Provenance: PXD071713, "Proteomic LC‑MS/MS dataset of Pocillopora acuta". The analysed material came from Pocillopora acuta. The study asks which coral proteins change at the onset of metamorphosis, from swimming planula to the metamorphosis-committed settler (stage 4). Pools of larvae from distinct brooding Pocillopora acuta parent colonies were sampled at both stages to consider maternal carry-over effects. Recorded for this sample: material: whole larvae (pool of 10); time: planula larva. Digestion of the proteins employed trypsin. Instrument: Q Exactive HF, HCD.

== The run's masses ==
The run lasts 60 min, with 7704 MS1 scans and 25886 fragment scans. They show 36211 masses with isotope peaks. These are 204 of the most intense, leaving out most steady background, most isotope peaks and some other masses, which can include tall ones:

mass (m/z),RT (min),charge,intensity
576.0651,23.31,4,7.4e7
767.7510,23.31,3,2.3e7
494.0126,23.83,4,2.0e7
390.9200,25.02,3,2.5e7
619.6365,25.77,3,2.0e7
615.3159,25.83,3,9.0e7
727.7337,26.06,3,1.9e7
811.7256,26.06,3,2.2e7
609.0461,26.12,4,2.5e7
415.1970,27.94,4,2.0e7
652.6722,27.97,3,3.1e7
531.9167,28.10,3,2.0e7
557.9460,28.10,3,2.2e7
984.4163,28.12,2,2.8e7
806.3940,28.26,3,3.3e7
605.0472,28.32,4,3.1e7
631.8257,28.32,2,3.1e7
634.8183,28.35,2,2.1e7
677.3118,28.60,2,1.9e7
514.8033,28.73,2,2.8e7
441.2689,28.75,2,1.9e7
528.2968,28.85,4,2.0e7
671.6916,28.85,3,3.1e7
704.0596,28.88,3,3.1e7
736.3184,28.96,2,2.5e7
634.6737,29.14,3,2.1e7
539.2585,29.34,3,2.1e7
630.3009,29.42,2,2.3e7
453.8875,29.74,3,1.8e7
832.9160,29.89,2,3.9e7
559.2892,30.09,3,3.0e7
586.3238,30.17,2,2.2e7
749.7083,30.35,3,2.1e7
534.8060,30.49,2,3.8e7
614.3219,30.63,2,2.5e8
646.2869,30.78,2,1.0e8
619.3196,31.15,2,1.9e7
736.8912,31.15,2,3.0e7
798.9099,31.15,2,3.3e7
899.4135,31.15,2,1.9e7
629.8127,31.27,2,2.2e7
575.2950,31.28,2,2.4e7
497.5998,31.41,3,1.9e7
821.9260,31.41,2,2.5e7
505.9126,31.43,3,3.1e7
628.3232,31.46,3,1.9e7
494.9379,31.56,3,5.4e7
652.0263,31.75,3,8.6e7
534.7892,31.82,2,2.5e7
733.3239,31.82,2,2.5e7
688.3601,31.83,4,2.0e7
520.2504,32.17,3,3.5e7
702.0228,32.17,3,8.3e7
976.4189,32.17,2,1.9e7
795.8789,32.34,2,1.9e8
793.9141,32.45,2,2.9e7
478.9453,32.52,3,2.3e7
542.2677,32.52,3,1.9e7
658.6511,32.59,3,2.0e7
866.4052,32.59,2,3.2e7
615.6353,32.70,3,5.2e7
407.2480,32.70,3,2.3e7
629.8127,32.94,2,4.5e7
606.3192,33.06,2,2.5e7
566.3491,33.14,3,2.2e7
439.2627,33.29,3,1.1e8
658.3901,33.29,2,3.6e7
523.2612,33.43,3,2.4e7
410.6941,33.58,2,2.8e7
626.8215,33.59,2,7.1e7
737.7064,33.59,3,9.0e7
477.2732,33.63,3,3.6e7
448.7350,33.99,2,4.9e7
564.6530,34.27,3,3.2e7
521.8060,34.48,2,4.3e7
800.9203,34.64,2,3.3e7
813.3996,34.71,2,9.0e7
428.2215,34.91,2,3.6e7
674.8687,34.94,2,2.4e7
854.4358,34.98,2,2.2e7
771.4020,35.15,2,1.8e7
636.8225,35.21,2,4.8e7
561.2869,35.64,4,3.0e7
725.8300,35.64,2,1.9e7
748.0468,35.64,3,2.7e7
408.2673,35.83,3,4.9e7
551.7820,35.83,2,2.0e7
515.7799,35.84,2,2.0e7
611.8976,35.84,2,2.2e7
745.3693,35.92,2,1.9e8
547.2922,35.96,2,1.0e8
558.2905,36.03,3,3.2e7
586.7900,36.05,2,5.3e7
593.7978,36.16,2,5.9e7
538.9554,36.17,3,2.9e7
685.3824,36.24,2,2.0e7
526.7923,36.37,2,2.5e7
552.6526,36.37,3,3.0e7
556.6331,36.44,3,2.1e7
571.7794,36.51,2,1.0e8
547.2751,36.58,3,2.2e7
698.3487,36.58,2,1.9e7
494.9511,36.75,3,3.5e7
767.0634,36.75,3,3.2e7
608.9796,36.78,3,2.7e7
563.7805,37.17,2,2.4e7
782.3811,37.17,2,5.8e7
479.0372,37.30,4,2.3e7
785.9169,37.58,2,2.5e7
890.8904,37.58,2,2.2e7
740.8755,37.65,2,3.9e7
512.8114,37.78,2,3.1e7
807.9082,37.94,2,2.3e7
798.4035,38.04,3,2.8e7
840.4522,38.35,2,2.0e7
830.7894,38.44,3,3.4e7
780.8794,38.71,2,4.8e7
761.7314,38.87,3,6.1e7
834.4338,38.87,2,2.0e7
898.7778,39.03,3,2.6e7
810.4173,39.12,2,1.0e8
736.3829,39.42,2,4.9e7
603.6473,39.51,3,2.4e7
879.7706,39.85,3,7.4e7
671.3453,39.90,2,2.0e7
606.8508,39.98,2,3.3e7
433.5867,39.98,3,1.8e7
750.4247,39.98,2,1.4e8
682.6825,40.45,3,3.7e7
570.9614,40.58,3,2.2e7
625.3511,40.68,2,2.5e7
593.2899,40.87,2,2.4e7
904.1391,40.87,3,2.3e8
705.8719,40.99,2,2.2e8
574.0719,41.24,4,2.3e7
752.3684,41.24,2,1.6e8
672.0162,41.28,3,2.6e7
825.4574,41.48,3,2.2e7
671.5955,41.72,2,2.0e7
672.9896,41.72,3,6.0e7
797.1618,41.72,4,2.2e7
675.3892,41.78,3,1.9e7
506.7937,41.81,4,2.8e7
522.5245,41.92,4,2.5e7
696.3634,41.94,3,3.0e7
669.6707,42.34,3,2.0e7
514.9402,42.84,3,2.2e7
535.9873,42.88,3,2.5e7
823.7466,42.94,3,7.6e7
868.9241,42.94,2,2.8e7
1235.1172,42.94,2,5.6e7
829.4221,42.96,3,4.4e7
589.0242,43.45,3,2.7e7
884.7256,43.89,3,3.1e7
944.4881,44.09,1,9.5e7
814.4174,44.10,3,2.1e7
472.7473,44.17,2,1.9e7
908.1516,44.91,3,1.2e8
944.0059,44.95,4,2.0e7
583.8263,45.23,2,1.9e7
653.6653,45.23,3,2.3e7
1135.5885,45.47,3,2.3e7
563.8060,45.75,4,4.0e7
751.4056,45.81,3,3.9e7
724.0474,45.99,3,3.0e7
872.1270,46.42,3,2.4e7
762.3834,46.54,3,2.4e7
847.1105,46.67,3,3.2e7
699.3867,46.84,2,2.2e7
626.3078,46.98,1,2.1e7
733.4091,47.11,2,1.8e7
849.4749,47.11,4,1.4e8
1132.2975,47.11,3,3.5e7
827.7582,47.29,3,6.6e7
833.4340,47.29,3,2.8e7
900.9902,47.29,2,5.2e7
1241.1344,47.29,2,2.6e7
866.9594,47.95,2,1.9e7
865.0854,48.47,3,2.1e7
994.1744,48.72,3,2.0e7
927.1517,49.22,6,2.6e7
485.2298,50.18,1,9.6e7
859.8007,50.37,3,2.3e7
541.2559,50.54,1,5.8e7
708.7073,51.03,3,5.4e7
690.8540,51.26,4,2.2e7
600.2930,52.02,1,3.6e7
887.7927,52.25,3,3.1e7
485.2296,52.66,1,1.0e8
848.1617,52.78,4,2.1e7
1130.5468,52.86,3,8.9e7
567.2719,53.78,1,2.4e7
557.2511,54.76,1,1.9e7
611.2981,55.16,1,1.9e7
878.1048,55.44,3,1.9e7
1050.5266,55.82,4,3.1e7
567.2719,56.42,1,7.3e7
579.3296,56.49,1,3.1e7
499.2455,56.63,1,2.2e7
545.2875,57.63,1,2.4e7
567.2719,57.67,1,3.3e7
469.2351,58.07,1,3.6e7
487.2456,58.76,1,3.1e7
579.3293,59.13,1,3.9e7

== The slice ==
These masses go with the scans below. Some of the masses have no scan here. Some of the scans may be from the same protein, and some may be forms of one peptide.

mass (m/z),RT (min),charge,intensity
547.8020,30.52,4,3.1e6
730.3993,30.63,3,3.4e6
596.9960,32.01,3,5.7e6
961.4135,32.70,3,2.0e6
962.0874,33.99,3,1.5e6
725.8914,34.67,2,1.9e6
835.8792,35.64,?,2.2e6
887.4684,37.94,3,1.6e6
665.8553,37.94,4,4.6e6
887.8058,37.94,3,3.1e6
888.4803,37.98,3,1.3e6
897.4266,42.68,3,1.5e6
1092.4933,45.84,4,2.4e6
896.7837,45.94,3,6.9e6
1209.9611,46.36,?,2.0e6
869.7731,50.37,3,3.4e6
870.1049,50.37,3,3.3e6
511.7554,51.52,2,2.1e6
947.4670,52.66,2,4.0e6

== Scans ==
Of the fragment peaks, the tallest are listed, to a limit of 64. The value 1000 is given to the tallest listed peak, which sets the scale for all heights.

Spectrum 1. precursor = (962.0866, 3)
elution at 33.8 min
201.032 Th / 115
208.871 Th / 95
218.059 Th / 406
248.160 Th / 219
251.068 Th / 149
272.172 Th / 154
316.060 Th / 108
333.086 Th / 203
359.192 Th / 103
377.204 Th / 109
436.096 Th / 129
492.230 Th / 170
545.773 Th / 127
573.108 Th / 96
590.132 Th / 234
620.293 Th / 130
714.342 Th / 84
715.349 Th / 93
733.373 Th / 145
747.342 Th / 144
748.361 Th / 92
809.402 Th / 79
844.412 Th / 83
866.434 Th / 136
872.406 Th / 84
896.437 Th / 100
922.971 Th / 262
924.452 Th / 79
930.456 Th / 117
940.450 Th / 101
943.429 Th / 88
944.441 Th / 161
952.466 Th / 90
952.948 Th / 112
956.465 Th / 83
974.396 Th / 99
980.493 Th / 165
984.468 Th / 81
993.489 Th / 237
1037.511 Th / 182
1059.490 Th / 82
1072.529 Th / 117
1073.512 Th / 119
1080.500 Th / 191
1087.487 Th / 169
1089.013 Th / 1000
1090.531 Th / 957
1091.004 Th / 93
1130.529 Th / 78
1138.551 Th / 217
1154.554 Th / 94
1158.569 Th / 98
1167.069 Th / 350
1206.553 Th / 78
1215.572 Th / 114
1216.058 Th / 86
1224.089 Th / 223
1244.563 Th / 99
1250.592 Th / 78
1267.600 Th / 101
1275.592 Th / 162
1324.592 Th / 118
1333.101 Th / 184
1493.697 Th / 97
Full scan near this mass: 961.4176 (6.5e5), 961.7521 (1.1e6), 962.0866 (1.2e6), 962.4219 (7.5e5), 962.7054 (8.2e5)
Best candidate: NCDCNGVCNDLNEERLPPYLQDETK at M+2 (prob. 90%)
Assigned peaks: 201.032 (b_2-NH3) | 218.059 (b_2) | 248.160 (y_2) | 316.060 (b_3-NH3) | 333.086 (b_3) | 359.192 (y_3-H2O) | 377.204 (y_3) | 436.096 (b_4) | 492.230 (y_4) | 545.773 (y_9^2) | 590.132 (b_6-NH3) | 620.293 (y_5) | 714.342 (internal PPYLQD) | 715.349 (internal PPYLQD M+1) | 733.373 (y_6) | 809.402 (y_13^2) | 866.434 (y_14^2) | 896.437 (y_7) | 922.971 (y_15^2) | 980.493 (y_16^2) | 993.489 (y_8) | 1037.511 (y_17^2) | 1072.529 (y_9-H2O) | 1073.512 (y_9-NH3) | 1080.500 (y_18-NH3^2) | 1089.013 (y_18^2) | 1090.531 (y_9) | 1138.551 (y_19^2) | 1167.069 (y_20^2) | 1215.572 (y_21-NH3^2) | 1224.089 (y_21^2) | 1275.592 (y_22^2) | 1324.592 (y_23-NH3^2) | 1333.101 (y_23^2)

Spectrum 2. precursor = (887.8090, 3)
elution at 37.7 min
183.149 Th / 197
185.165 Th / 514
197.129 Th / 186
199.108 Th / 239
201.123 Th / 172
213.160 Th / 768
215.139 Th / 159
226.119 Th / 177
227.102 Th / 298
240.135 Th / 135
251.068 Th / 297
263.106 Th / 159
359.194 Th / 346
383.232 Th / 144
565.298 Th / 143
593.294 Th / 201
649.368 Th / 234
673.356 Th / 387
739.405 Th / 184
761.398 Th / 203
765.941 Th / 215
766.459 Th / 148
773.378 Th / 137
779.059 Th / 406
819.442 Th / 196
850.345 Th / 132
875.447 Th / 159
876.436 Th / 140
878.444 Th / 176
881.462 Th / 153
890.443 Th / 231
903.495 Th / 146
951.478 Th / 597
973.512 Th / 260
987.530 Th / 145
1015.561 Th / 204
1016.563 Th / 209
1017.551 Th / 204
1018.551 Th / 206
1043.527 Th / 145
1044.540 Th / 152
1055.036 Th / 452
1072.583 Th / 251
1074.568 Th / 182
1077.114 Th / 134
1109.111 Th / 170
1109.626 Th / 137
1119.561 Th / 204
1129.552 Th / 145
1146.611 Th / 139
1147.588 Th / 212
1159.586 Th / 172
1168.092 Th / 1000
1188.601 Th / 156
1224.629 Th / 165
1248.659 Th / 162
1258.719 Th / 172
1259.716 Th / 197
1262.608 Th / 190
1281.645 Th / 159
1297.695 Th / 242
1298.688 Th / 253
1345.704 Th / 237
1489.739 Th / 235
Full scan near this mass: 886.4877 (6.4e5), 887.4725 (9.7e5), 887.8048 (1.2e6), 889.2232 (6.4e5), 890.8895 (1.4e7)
Best candidate: VLLPEYGGTKINLDEKEYFIYR at M+1 (prob. 99%)
Assigned peaks: 185.165 (a_2) | 213.160 (b_2) | 565.298 (y_8-H2O^2) | 761.398 (y_5) | 779.059 (y_19^3) | 881.462 (p-H2O^3) | 890.443 (y_6) | 973.512 (y_16^2) | 1018.551 (y_7) | 1055.036 (y_17^2) | 1119.561 (y_18^2) | 1129.552 (y_8-H2O) | 1147.588 (y_8) | 1159.586 (y_19-NH3^2) | 1168.092 (y_19^2) | 1224.629 (y_20^2) | 1262.608 (y_9) | 1489.739 (y_11)

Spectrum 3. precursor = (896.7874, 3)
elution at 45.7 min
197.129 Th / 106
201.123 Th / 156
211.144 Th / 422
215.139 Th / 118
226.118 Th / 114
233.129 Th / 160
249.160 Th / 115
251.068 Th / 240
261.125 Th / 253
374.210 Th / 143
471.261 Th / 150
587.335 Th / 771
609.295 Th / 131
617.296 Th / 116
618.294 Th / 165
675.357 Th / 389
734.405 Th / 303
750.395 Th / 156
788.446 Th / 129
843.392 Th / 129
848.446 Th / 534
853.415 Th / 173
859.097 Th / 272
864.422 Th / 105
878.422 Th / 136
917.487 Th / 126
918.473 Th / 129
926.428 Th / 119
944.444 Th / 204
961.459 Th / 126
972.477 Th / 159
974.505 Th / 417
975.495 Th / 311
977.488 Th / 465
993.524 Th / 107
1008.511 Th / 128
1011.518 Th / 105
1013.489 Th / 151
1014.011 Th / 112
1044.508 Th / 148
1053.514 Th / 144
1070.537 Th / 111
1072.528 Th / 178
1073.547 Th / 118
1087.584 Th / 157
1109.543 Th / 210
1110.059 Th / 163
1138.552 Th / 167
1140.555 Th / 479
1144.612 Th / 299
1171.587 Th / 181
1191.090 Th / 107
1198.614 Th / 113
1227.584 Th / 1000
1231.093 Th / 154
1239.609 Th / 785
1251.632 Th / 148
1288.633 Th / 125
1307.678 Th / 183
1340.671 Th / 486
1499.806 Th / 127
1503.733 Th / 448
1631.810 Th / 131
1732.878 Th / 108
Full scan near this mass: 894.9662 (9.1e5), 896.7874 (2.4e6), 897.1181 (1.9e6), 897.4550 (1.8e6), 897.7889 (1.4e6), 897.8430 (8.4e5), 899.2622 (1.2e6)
Best candidate: LPPYLQDETKYLSYENFPVLCR (prob. 90%)
Assigned peaks: 197.129 (internal PV) | 201.123 (internal LS) | 211.144 (b_2) | 233.129 (internal PY-CO) | 261.125 (internal PY) | 374.210 (internal PYL) | 471.261 (b_4) | 587.335 (y_5) | 617.296 (internal PYLQD) | 734.405 (y_6) | 848.446 (y_7) | 859.097 (y_21^3) | 977.488 (y_8) | 1109.543 (y_18^2) | 1140.555 (y_9) | 1191.090 (y_19^2) | 1227.584 (y_10) | 1231.093 (y_20-NH3^2) | 1239.609 (y_20^2) | 1340.671 (y_11) | 1503.733 (y_12) | 1732.878 (y_14)

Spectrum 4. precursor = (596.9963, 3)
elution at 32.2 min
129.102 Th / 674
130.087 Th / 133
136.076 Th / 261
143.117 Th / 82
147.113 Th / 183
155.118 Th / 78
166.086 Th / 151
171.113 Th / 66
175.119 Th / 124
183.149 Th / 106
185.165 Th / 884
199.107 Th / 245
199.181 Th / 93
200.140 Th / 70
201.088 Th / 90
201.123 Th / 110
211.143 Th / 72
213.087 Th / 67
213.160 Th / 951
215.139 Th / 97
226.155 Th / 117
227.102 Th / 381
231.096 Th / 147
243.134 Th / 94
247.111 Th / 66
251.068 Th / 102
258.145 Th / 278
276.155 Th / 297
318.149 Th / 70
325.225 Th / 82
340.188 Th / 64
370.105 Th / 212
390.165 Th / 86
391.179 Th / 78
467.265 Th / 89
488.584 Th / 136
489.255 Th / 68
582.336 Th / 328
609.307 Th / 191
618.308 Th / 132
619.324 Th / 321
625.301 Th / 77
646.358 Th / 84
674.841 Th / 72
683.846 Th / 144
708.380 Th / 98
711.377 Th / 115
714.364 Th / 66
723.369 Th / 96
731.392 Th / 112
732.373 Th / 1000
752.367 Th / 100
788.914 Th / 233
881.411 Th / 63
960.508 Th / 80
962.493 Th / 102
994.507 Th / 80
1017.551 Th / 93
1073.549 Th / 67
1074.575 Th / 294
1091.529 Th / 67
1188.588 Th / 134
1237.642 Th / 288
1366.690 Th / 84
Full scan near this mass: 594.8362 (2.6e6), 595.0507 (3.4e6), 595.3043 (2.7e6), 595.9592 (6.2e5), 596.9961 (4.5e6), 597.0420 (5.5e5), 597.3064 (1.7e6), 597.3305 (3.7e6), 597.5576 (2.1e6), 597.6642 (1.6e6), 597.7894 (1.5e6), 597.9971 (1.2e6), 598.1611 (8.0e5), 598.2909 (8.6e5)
Best candidate: VLLPEYGGTKINLDEK (prob. 99%)
Assigned peaks: 129.102 (y_1-H2O) | 130.087 (y_1-NH3) | 136.076 (immonium Y) | 147.113 (y_1) | 183.149 (internal LP-CO) | 185.165 (a_2) | 199.107 (internal PE-CO) | 211.143 (internal LP) | 213.160 (b_2) | 227.102 (internal PE) | 258.145 (y_2-H2O) | 276.155 (y_2) | 340.188 (internal LPE) | 390.165 (internal PEY) | 391.179 (y_3) | 488.584 (y_13^3) | 618.308 (y_5) | 619.324 (y_11^2) | 674.841 (y_12-H2O^2) | 683.846 (y_12^2) | 714.364 (y_6-NH3) | 723.369 (y_13-H2O^2) | 731.392 (y_6) | 732.373 (y_13^2) | 788.914 (y_14^2) | 1017.551 (y_9) | 1074.575 (y_10) | 1237.642 (y_11) | 1366.690 (y_12)

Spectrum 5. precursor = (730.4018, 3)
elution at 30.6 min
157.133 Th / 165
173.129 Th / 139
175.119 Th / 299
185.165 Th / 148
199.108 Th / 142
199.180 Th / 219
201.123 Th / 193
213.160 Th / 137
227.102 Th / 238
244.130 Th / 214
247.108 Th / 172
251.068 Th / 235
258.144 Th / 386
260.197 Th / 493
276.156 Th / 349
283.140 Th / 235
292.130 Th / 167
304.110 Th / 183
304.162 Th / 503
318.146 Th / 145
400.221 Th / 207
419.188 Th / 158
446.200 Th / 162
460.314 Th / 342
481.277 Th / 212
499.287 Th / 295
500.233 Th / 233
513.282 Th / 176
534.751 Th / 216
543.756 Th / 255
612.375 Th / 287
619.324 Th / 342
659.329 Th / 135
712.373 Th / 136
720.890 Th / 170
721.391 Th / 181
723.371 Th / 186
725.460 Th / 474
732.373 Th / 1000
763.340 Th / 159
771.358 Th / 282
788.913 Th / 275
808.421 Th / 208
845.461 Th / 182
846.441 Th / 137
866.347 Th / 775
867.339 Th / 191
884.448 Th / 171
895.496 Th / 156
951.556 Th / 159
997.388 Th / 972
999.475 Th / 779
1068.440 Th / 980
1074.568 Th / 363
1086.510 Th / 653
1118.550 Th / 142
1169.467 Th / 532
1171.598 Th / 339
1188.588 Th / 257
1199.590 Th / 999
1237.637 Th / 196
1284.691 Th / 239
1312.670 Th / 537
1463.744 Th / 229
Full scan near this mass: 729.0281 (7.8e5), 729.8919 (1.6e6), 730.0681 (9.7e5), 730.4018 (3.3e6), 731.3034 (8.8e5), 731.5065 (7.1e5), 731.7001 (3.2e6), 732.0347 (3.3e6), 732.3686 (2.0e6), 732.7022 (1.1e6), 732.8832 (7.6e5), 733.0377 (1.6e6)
Best candidate: VGDKVLLPEYGGTKINLDEK at M+1 (prob. 90%)
Assigned peaks: 244.130 (a_3) | 258.144 (y_2-H2O) | 276.156 (y_2) | 400.221 (b_4) | 481.277 (b_5-H2O) | 499.287 (b_5) | 612.375 (b_6) | 619.324 (y_11^2) | 720.890 (b_14-NH3^2) | 721.391 (b_14-NH3^2 M+1) | 723.371 (y_13-H2O^2) | 725.460 (b_7) | 732.373 (y_13^2) | 788.913 (y_14^2) | 845.461 (y_15^2) | 951.556 (b_9) | 1074.568 (y_10) | 1237.637 (y_11) | 1312.670 (b_13-NH3) | 1463.744 (y_13)

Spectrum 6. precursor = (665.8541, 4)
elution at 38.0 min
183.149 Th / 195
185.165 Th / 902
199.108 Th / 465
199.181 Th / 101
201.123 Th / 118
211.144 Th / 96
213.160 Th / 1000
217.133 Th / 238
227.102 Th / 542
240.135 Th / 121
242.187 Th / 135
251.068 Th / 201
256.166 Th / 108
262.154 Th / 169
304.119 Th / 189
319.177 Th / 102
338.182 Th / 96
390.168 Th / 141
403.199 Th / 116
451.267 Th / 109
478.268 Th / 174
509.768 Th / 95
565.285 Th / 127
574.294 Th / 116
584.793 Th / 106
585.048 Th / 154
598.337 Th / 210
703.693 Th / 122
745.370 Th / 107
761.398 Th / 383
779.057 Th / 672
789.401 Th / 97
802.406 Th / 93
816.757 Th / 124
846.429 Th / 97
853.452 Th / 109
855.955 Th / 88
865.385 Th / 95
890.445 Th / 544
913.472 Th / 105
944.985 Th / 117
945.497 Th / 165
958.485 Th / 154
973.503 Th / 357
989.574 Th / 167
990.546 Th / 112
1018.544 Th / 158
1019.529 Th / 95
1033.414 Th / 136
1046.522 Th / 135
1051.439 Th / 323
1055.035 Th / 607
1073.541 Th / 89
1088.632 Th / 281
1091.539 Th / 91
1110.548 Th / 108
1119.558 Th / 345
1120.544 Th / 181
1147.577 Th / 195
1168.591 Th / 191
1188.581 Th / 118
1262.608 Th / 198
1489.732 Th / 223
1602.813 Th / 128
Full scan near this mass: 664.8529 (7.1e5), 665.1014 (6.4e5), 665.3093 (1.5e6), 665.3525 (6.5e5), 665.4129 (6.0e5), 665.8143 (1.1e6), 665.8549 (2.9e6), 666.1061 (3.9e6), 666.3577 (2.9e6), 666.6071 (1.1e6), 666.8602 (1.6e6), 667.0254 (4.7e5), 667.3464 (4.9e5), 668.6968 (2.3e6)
Relative to scan 4, the neutral mass is about 871.42 Da heavier. Recurring here: scan 4's b_2. Moved by the same mass: scan 4's y_1 to 1018.544 (y_7 here), y_2 to 1147.577 (y_8 here), y_3 to 1262.608 (y_9 here), y_5 to 1489.732 (y_11 here), y_6 to 1602.813 (y_12 here).
Best candidate: VLLPEYGGTKINLDEKEYFIYR (prob. 99%)
Assigned peaks: 183.149 (internal LP-CO) | 185.165 (a_2) | 199.108 (internal PE-CO) | 211.144 (internal LP) | 213.160 (b_2) | 227.102 (internal PE) | 242.187 (internal KI) | 338.182 (y_2) | 390.168 (internal PEY) | 451.267 (y_3) | 509.768 (y_7^2) | 565.285 (y_8-H2O^2) | 574.294 (y_8^2) | 598.337 (y_4) | 703.693 (y_17^3) | 745.370 (y_11^2) | 761.398 (y_5) | 779.057 (y_19^3) | 816.757 (y_20^3) | 890.445 (y_6) | 944.985 (y_15^2) | 973.503 (y_16^2) | 1018.544 (y_7) | 1046.522 (y_17-NH3^2) | 1055.035 (y_17^2) | 1110.548 (y_18-H2O^2) | 1119.558 (y_18^2) | 1147.577 (y_8) | 1262.608 (y_9) | 1489.732 (y_11) | 1602.813 (y_12)

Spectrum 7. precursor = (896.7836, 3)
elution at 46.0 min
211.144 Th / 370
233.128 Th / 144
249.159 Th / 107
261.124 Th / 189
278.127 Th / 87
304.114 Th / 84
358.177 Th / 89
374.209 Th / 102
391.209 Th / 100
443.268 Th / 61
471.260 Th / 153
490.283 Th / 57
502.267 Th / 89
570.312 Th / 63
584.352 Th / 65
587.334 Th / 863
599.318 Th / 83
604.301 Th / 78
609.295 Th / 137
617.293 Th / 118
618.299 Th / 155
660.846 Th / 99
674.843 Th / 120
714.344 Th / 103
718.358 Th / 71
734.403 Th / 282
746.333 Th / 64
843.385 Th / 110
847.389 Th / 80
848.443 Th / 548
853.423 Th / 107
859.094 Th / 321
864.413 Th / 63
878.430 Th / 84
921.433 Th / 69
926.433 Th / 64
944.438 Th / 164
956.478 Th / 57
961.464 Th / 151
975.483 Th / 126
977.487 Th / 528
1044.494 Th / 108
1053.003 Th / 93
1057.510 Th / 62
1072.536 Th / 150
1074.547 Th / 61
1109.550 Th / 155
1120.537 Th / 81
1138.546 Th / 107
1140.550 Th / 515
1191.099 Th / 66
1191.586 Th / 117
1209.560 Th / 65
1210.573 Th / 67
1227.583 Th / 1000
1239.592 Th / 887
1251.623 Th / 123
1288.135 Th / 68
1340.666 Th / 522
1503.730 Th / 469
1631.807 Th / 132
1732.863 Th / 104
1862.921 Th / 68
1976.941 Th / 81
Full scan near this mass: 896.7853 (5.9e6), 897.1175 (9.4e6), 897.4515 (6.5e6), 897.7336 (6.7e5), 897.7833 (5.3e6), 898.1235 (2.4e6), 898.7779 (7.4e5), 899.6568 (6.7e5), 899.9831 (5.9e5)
Same precursor as scan 3 and at about the same time. Recurring here: scan 3's y_9, y_10, y_11, y_12, y_14, y_18^2, y_20^2 and y_21^3.
Best candidate: LPPYLQDETKYLSYENFPVLCR (prob. 90%)
Assigned peaks: 211.144 (b_2) | 233.128 (internal PY-CO) | 261.124 (internal PY) | 278.127 (y_2) | 358.177 (internal PPY) | 374.209 (internal PYL) | 391.209 (y_3) | 443.268 (a_4) | 471.260 (b_4) | 490.283 (y_4) | 502.267 (internal PYLQ) | 570.312 (y_5-NH3) | 584.352 (b_5) | 587.334 (y_5) | 599.318 (internal PPYLQ) | 617.293 (internal PYLQD) | 674.843 (b_11^2) | 714.344 (internal PPYLQD) | 734.403 (y_6) | 746.333 (internal PYLQDE) | 848.443 (y_7) | 859.094 (y_21^3) | 956.478 (b_8) | 977.487 (y_8) | 1044.494 (y_17-NH3^2) | 1053.003 (y_17^2) | 1057.510 (b_9) | 1109.550 (y_18^2) | 1140.550 (y_9) | 1209.560 (y_10-H2O) | 1210.573 (y_10-NH3) | 1227.583 (y_10) | 1239.592 (y_20^2) | 1288.135 (y_21^2) | 1340.666 (y_11) | 1503.730 (y_12) | 1631.807 (y_13) | 1732.863 (y_14) | 1976.941 (y_16)

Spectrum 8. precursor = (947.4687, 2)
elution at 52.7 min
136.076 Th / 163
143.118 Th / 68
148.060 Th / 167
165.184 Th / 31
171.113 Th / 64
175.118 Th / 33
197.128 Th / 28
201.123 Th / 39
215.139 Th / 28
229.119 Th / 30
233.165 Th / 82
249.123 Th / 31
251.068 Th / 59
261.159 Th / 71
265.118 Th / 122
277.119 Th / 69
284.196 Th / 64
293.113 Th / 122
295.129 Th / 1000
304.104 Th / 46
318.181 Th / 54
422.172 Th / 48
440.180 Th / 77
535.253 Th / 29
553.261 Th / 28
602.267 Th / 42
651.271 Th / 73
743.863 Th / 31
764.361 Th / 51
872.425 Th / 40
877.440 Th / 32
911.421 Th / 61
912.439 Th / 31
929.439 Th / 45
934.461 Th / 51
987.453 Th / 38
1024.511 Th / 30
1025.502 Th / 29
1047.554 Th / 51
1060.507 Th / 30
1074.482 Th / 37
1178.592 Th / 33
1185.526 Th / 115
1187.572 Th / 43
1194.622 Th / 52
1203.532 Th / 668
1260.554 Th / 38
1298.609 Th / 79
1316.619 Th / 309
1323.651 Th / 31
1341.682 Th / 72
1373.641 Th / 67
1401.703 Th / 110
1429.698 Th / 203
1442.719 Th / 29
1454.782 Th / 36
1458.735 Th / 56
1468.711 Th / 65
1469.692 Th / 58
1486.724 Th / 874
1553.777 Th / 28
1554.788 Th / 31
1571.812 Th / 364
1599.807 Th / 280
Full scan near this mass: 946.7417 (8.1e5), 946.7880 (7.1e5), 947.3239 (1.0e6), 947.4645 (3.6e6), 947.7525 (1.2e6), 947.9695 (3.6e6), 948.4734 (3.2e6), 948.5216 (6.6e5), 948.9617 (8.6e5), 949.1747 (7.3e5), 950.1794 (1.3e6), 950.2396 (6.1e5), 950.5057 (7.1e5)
Best candidate: EYFIYRDTDILGIFE (prob. 99%)
Assigned peaks: 136.076 (immonium Y) | 143.118 (internal LG-CO) | 148.060 (y_1) | 171.113 (internal LG) | 201.123 (internal DI-CO) | 229.119 (internal DI) | 233.165 (internal FI-CO) | 261.159 (internal FI) | 265.118 (a_2) | 277.119 (y_2-H2O) | 284.196 (internal ILG) | 293.113 (b_2) | 295.129 (y_2) | 318.181 (internal GIF) | 422.172 (b_3-H2O) | 440.180 (b_3) | 535.253 (b_4-H2O) | 553.261 (b_4) | 602.267 (b_9^2) | 743.863 (b_12^2) | 872.425 (b_6) | 987.453 (b_7) | 1178.592 (y_10) | 1185.526 (b_9-H2O) | 1203.532 (b_9) | 1298.609 (b_10-H2O) | 1316.619 (b_10) | 1323.651 (y_11-H2O) | 1341.682 (y_11) | 1401.703 (a_11) | 1429.698 (b_11) | 1468.711 (b_12-H2O) | 1469.692 (b_12-NH3) | 1486.724 (b_12) | 1571.812 (a_13) | 1599.807 (b_13)

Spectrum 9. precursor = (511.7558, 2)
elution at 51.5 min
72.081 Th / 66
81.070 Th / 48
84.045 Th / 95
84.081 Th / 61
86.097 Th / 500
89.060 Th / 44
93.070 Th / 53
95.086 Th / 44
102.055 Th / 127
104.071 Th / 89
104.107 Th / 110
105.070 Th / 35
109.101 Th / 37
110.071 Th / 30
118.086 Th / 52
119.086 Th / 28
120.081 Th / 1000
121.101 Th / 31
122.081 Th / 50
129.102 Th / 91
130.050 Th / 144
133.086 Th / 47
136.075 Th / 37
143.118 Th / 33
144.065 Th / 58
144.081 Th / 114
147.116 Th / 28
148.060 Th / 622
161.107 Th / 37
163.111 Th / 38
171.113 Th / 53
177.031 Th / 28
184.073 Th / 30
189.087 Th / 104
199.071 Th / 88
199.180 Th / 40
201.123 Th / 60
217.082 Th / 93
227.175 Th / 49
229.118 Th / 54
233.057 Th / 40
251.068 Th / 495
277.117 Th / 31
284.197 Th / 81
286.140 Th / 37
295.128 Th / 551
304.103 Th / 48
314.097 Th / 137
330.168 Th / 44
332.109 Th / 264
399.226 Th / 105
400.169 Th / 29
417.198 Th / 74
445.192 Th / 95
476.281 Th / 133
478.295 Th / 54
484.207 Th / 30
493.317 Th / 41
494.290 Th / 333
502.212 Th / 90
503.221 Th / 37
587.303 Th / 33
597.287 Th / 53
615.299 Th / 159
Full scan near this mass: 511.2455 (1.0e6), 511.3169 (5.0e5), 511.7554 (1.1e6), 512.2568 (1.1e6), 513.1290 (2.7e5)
Against scan 8, this peptide measures about 871.43 Da lighter. Shared peaks include that scan's y_1 and y_2. Moved by the same mass: scan 8's b_9 to 332.109 (b_3 here), b_10 to 445.192 (b_4 here), b_12 to 615.299 (b_6 here).
Best candidate: DTDILGIFE (prob. 98%)
Assigned peaks: 84.045 (immonium E-H2O) | 86.097 (immonium L/I) | 102.055 (immonium E) | 120.081 (immonium F) | 130.050 (y_1-H2O) | 143.118 (internal LG-CO) | 148.060 (y_1) | 171.113 (internal LG) | 189.087 (a_2) | 199.071 (b_2-H2O) | 199.180 (internal IL-CO) | 201.123 (internal DI-CO) | 217.082 (b_2) | 227.175 (internal IL) | 229.118 (internal DI) | 277.117 (y_2-H2O) | 284.197 (internal ILG) | 295.128 (y_2) | 314.097 (b_3-H2O) | 330.168 (internal TDI) | 332.109 (b_3) | 399.226 (internal DILG) | 417.198 (a_4) | 445.192 (b_4) | 587.303 (a_6) | 597.287 (b_6-H2O) | 615.299 (b_6)

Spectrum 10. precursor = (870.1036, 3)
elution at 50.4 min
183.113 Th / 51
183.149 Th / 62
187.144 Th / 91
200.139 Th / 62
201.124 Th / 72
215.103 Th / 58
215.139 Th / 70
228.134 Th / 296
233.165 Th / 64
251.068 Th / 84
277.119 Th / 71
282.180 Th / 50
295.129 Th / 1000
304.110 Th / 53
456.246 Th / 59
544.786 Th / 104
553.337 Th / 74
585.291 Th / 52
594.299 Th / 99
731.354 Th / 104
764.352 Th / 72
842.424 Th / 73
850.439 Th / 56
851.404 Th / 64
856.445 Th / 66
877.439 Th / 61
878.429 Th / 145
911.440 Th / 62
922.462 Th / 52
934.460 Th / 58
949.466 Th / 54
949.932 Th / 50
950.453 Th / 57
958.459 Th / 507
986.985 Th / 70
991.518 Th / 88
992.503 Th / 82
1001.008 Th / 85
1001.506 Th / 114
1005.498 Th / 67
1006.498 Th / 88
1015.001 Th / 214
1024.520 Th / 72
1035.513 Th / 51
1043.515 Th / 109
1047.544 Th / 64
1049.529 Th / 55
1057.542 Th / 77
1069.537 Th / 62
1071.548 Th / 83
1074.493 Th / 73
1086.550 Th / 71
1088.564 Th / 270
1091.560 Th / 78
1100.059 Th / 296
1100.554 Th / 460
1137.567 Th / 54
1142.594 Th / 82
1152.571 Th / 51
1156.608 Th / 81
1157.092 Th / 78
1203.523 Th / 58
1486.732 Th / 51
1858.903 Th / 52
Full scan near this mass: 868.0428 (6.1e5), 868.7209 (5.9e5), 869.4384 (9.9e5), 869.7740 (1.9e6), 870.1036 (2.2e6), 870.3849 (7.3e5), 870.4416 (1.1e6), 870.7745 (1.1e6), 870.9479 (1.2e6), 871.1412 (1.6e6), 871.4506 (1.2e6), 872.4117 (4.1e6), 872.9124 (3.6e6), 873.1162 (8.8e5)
Best candidate: INLDEKEYFIYRDTDILGIFE at M+2 (prob. 99%)
Assigned peaks: 200.139 (a_2) | 228.134 (b_2) | 277.119 (y_2-H2O) | 295.129 (y_2) | 456.246 (b_4) | 585.291 (b_5) | 842.424 (b_7) | 949.466 (b_15-H2O^2) | 949.932 (b_15-NH3^2) | 958.459 (b_15^2) | 1005.498 (b_8) | 1006.498 (b_16-NH3^2) | 1015.001 (b_16^2) | 1071.548 (b_17^2) | 1091.560 (b_18-NH3^2) | 1100.059 (b_18^2) | 1100.554 (b_18^2 M+1) | 1152.571 (b_9) | 1156.608 (b_19^2)

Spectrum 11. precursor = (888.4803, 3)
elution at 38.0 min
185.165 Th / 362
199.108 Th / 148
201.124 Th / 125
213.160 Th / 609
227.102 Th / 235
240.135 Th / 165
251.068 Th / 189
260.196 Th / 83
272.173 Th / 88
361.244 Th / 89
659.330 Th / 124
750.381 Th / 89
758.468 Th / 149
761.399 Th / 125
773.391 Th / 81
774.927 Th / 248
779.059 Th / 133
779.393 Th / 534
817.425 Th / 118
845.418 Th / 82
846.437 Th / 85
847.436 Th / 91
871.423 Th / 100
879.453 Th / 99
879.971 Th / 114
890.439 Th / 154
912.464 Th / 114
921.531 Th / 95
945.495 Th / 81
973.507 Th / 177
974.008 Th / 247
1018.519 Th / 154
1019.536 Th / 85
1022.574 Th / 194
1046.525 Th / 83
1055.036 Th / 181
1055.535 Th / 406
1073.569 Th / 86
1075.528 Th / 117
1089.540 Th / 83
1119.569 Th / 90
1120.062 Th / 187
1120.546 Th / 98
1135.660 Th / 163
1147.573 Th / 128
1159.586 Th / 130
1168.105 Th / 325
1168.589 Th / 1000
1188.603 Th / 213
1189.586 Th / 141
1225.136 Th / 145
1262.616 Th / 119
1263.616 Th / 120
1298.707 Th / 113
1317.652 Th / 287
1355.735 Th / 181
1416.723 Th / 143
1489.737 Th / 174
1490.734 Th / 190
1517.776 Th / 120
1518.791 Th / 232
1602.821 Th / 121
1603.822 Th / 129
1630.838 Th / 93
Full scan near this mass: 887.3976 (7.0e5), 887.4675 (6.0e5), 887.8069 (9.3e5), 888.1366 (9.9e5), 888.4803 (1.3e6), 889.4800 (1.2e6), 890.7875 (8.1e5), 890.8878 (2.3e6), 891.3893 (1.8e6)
Best candidate: VLLPEYGGTKINLDEKEYFIYR at M+3 (prob. 85%) or VLLPEYGGTKIN(+0.98)LDEKEYFIYR at M+2 (prob. 15%)
Assigned peaks for the leading candidate: 185.165 (a_2) | 213.160 (b_2) | 761.399 (y_5) | 779.059 (y_19^3) | 779.393 (y_19^3 M+1) | 890.439 (y_6) | 973.507 (y_16^2) | 974.008 (y_16^2 M+1) | 1018.519 (y_7) | 1046.525 (y_17-NH3^2) | 1055.036 (y_17^2) | 1055.535 (y_17^2 M+1) | 1119.569 (y_18^2) | 1120.062 (y_18^2 M+1) | 1147.573 (y_8) | 1159.586 (y_19-NH3^2) | 1168.105 (y_19^2) | 1262.616 (y_9) | 1263.616 (y_9 M+1) | 1489.737 (y_11) | 1490.734 (y_11 M+1) | 1602.821 (y_12) | 1603.822 (y_12 M+1)

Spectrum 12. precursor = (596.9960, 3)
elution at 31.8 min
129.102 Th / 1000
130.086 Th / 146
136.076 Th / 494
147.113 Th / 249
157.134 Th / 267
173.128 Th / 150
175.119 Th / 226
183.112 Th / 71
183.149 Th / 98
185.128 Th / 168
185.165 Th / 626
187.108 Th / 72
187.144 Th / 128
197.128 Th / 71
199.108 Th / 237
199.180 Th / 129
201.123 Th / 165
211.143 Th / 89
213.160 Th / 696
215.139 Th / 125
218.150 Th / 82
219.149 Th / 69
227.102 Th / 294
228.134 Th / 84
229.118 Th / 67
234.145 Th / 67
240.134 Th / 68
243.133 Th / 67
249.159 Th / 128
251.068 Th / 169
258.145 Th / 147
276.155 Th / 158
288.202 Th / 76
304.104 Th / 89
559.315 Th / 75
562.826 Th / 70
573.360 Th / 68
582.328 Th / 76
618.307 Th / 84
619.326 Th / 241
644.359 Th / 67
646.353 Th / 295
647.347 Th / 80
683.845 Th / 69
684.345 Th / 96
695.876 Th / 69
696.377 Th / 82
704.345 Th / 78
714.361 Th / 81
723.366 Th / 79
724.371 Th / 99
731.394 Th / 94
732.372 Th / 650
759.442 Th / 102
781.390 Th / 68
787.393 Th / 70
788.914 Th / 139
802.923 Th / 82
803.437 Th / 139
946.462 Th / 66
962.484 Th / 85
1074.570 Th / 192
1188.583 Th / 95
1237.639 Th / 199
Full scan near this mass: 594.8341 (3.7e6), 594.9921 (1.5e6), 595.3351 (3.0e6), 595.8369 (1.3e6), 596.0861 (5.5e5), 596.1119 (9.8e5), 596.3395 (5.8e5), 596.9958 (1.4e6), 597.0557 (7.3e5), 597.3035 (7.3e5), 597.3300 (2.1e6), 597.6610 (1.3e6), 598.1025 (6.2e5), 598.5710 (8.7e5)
Same precursor as scan 4 and at about the same time. Shared peaks include that scan's y_5, y_6, y_10, y_11, y_11^2, y_12^2, y_13^2 and y_14^2.
Best candidate: VLLPEYGGTKINLDEK (prob. 99%)
Assigned peaks: 129.102 (y_1-H2O) | 130.086 (y_1-NH3) | 136.076 (immonium Y) | 147.113 (y_1) | 183.149 (internal LP-CO) | 185.165 (a_2) | 199.108 (internal PE-CO) | 201.123 (internal LD-CO) | 211.143 (internal LP) | 213.160 (b_2) | 227.102 (internal PE) | 228.134 (internal IN) | 229.118 (internal LD) | 258.145 (y_2-H2O) | 276.155 (y_2) | 618.307 (y_5) | 619.326 (y_11^2) | 683.845 (y_12^2) | 684.345 (y_12^2 M+1) | 714.361 (y_6-NH3) | 723.366 (y_13-H2O^2) | 731.394 (y_6) | 732.372 (y_13^2) | 788.914 (y_14^2) | 1074.570 (y_10) | 1237.639 (y_11)

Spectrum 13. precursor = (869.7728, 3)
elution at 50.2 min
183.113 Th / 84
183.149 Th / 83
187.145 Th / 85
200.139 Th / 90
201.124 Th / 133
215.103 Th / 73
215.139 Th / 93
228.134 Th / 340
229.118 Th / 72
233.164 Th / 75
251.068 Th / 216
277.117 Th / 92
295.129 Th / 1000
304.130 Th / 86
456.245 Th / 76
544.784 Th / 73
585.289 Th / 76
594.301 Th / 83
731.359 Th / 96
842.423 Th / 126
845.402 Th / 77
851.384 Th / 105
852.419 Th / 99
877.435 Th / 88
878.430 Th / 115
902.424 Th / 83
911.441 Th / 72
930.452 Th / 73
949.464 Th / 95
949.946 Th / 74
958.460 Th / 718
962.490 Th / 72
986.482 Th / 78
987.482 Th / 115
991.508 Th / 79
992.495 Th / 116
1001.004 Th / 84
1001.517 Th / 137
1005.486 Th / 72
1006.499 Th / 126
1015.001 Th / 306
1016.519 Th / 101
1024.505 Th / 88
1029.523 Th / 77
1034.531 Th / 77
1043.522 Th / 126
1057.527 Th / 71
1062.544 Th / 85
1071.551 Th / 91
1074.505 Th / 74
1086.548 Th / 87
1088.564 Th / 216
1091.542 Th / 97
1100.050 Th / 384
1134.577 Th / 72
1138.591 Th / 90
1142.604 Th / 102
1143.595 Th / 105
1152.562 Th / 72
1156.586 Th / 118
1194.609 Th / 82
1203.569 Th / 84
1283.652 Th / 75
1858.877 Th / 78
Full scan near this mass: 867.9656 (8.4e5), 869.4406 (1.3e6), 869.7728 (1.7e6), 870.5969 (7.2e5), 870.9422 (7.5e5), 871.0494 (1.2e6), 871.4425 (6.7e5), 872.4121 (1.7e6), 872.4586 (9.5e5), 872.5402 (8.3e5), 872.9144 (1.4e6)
Best candidate: INLDEKEYFIYRDTDILGIFE at M+1 (prob. 99%)
Assigned peaks: 200.139 (a_2) | 201.124 (internal LD-CO) | 228.134 (b_2) | 229.118 (internal LD) | 277.117 (y_2-H2O) | 295.129 (y_2) | 456.245 (b_4) | 585.289 (b_5) | 842.423 (b_7) | 949.464 (b_15-H2O^2) | 949.946 (b_15-NH3^2) | 958.460 (b_15^2) | 987.482 (b_8-H2O) | 1005.486 (b_8) | 1006.499 (b_16-NH3^2) | 1015.001 (b_16^2) | 1062.544 (b_17-H2O^2) | 1071.551 (b_17^2) | 1091.542 (b_18-NH3^2) | 1100.050 (b_18^2) | 1152.562 (b_9) | 1156.586 (b_19^2)

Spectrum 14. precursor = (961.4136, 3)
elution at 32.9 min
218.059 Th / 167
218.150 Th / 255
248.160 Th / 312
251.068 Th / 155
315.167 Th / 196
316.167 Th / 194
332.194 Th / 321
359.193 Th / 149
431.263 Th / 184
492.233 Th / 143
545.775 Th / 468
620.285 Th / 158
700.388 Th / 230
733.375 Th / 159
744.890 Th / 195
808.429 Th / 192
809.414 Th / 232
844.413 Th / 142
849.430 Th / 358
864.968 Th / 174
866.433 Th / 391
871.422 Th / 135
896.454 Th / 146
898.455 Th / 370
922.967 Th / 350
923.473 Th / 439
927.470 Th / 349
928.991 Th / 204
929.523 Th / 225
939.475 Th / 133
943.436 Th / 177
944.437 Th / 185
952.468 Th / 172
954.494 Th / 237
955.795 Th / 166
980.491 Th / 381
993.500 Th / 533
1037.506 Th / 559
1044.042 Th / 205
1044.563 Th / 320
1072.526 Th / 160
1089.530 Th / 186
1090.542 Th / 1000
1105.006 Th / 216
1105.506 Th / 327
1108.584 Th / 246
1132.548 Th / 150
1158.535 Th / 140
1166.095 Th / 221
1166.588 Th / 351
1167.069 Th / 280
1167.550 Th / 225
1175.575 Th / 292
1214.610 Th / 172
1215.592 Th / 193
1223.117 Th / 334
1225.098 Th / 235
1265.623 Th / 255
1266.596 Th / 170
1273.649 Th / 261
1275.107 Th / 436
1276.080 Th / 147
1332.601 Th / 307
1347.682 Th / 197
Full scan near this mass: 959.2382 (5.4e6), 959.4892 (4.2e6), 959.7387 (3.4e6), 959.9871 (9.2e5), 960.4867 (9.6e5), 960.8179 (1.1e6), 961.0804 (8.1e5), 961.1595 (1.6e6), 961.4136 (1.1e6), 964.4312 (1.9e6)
Best candidate: NCDCNGVCNDLNEERLPPYLQDETK (prob. 90%)
Assigned peaks: 218.059 (b_2) | 248.160 (y_2) | 359.193 (y_3-H2O) | 492.233 (y_4) | 545.775 (y_9^2) | 620.285 (y_5) | 733.375 (y_6) | 744.890 (y_12^2) | 809.414 (y_13^2) | 866.433 (y_14^2) | 922.967 (y_15^2) | 923.473 (y_15^2 M+1) | 980.491 (y_16^2) | 993.500 (y_8) | 1037.506 (y_17^2) | 1072.526 (y_9-H2O) | 1090.542 (y_9) | 1158.535 (y_20-NH3^2) | 1167.069 (y_20^2) | 1266.596 (y_22-H2O^2)

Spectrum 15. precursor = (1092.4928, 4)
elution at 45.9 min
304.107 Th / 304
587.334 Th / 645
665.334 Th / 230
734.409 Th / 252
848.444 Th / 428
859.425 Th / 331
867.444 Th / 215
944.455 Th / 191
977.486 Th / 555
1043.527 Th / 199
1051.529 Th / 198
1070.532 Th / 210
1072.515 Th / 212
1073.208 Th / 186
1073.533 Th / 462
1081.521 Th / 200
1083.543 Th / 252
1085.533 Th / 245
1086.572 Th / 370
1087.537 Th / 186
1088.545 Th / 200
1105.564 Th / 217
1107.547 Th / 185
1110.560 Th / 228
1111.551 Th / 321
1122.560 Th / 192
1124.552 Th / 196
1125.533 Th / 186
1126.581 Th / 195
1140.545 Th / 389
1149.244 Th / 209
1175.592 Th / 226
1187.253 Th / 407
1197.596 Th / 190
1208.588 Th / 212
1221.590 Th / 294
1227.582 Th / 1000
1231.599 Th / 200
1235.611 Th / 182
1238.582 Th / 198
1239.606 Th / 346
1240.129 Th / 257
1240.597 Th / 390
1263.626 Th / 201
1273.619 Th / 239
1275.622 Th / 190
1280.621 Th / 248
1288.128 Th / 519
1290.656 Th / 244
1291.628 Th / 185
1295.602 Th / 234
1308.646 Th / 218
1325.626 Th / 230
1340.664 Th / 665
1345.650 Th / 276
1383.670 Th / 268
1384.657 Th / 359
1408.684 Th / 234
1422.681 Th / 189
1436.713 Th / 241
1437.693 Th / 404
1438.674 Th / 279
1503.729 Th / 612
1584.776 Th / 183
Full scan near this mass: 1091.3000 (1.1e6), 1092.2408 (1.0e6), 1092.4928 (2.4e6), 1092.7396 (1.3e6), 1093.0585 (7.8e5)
Compared with scan 3, this peptide measures about 1678.60 Da heavier. The peaks in common include that scan's y_6, y_7, y_8, y_9, y_10, y_11, y_12 and y_20^2.
Best candidate: NCDCNGVCNDLNEERLPPYLQDETKYLSYENFPVLCR (prob. 90%)
Assigned peaks: 587.334 (y_5) | 734.409 (y_6) | 848.444 (y_7) | 977.486 (y_8) | 1110.560 (y_27^3) | 1140.545 (y_9) | 1227.582 (y_10) | 1239.606 (y_20^2) | 1288.128 (y_21^2) | 1340.664 (y_11) | 1503.729 (y_12)

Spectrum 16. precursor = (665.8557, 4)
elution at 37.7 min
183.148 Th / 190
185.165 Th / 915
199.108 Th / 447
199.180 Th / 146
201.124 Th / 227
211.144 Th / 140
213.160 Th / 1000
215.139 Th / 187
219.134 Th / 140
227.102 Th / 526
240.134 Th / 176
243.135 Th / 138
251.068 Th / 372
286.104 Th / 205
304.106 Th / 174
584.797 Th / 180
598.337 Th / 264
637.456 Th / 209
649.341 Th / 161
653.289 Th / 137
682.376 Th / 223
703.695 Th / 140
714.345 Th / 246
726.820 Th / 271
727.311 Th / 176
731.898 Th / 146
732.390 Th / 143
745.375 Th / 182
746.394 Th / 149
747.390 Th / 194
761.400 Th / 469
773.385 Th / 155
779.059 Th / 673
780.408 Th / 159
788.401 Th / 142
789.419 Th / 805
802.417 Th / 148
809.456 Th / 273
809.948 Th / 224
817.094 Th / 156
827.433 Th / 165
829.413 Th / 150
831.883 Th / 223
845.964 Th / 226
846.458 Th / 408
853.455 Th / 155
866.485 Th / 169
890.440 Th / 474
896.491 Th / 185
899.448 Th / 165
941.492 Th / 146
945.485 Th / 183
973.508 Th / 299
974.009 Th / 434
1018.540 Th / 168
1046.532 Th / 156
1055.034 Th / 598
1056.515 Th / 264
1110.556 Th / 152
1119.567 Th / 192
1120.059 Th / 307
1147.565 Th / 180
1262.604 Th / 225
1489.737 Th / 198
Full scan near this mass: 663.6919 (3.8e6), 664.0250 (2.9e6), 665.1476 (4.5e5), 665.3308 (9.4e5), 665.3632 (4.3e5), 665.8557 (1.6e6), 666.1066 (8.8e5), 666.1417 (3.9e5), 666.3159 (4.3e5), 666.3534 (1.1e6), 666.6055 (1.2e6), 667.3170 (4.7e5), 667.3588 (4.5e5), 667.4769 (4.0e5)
Same precursor as scan 6 and at about the same time. The peaks in common include that scan's y_9, y_11, y_11^2, y_16^2, y_17^2, y_17^3, y_18^2 and y_19^3.
Best candidate: VLLPEYGGTKINLDEKEYFIYR (prob. 99%)
Assigned peaks: 185.165 (a_2) | 213.160 (b_2) | 598.337 (y_4) | 649.341 (y_16^3) | 703.695 (y_17^3) | 745.375 (y_11^2) | 761.400 (y_5) | 779.059 (y_19^3) | 890.440 (y_6) | 973.508 (y_16^2) | 974.009 (y_16^2 M+1) | 1018.540 (y_7) | 1046.532 (y_17-NH3^2) | 1055.034 (y_17^2) | 1110.556 (y_18-H2O^2) | 1119.567 (y_18^2) | 1120.059 (y_18^2 M+1) | 1262.604 (y_9) | 1489.737 (y_11)

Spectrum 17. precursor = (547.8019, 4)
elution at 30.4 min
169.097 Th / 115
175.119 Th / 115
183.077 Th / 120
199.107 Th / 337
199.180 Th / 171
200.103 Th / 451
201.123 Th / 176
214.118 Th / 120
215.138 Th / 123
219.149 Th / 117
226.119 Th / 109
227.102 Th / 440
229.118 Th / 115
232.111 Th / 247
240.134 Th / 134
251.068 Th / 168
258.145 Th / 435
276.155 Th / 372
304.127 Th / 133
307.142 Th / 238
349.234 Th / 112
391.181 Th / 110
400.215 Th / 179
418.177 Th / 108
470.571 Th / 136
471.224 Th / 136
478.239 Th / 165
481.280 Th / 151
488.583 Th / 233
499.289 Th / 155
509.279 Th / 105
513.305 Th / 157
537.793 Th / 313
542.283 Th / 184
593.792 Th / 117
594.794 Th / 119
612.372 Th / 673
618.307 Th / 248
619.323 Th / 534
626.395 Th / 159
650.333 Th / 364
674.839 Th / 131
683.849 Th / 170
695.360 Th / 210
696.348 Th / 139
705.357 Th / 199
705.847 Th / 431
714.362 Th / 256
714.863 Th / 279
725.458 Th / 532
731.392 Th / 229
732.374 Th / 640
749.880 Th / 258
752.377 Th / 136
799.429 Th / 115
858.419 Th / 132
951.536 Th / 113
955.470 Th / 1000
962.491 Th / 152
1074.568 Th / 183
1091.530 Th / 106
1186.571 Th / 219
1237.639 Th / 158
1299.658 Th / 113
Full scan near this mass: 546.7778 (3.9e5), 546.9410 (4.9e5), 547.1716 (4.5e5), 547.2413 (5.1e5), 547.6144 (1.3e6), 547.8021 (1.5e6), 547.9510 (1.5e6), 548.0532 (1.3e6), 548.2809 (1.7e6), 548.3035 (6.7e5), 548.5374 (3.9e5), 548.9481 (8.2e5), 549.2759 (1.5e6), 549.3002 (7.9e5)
Relative to scan 4, the neutral mass is about 399.21 Da heavier. Shared peaks include scan 4's y_5, y_6, y_10, y_11, y_11^2, y_12^2, y_13^2 and y_13^3. Moved by the same mass: that scan's b_2 to 612.372 (b_6 here).
Best candidate: VGDKVLLPEYGGTKINLDEK (prob. 99%)
Assigned peaks: 199.107 (internal PE-CO) | 201.123 (internal LD-CO) | 227.102 (internal PE) | 229.118 (internal LD) | 258.145 (y_2-H2O) | 276.155 (y_2) | 391.181 (y_3) | 400.215 (b_4) | 481.280 (b_5-H2O) | 488.583 (y_13^3) | 499.289 (b_5) | 509.279 (y_9^2) | 537.793 (y_10^2) | 612.372 (b_6) | 618.307 (y_5) | 619.323 (y_11^2) | 674.839 (y_12-H2O^2) | 683.849 (y_12^2) | 714.362 (y_6-NH3) | 725.458 (b_7) | 731.392 (y_6) | 732.374 (y_13^2) | 951.536 (b_9) | 1074.568 (y_10) | 1237.639 (y_11)

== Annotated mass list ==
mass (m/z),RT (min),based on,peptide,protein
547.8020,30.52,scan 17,VGDKVLLPEYGGTKINLDEK,"10 kDa heat shock protein, mitochondrial (A0AAU9WYB0)"
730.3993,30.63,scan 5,VGDKVLLPEYGGTKINLDEK at M+1,"10 kDa heat shock protein, mitochondrial (A0AAU9WYB0)"
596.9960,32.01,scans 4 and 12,VLLPEYGGTKINLDEK,"10 kDa heat shock protein, mitochondrial (A0AAU9WYB0)"
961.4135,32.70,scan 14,NCDCNGVCNDLNEERLPPYLQDETK,Uncharacterized protein (A0A3M6U960)
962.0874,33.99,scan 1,NCDCNGVCNDLNEERLPPYLQDETK at M+2,Uncharacterized protein (A0A3M6U960)
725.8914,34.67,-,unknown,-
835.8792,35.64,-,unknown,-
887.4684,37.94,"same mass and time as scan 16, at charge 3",VLLPEYGGTKINLDEKEYFIYR,"10 kDa heat shock protein, mitochondrial (A0AAU9WYB0)"
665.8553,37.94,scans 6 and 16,VLLPEYGGTKINLDEKEYFIYR,"10 kDa heat shock protein, mitochondrial (A0AAU9WYB0)"
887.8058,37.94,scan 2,VLLPEYGGTKINLDEKEYFIYR at M+1,"10 kDa heat shock protein, mitochondrial (A0AAU9WYB0)"
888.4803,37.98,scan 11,VLLPEYGGTKINLDEKEYFIYR at M+3,"10 kDa heat shock protein, mitochondrial (A0AAU9WYB0)"
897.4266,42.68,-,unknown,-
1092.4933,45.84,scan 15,NCDCNGVCNDLNEERLPPYLQDETKYLSYENFPVLCR,Uncharacterized protein (A0A3M6U960)
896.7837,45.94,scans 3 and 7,LPPYLQDETKYLSYENFPVLCR,Uncharacterized protein (A0A3M6U960)
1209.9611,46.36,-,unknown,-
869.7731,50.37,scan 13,INLDEKEYFIYRDTDILGIFE at M+1,"10 kDa heat shock protein, mitochondrial (A0AAU9WYB0)"
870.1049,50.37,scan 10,INLDEKEYFIYRDTDILGIFE at M+2,"10 kDa heat shock protein, mitochondrial (A0AAU9WYB0)"
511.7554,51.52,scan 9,DTDILGIFE,"10 kDa heat shock protein, mitochondrial (A0AAU9WYB0)"
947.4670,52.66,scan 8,EYFIYRDTDILGIFE,"10 kDa heat shock protein, mitochondrial (A0AAU9WYB0)"

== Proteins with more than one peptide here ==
- Scans 1, 3, 7, 14 and 15: 3 peptides of Uncharacterized protein (pdam_00002945, A0A3M6U960, Pocillopora damicornis). These scans cover residues 59-95 of its 187 residues.
- Scans 2, 4, 5, 6, 8, 9, 10, 11, 12, 13, 16 and 17: 6 peptides of 10 kDa heat shock protein, mitochondrial (PMEA_00014317, A0AAU9WYB0, Pocillopora meandrina). These scans cover residues 71-105 of its 105 residues.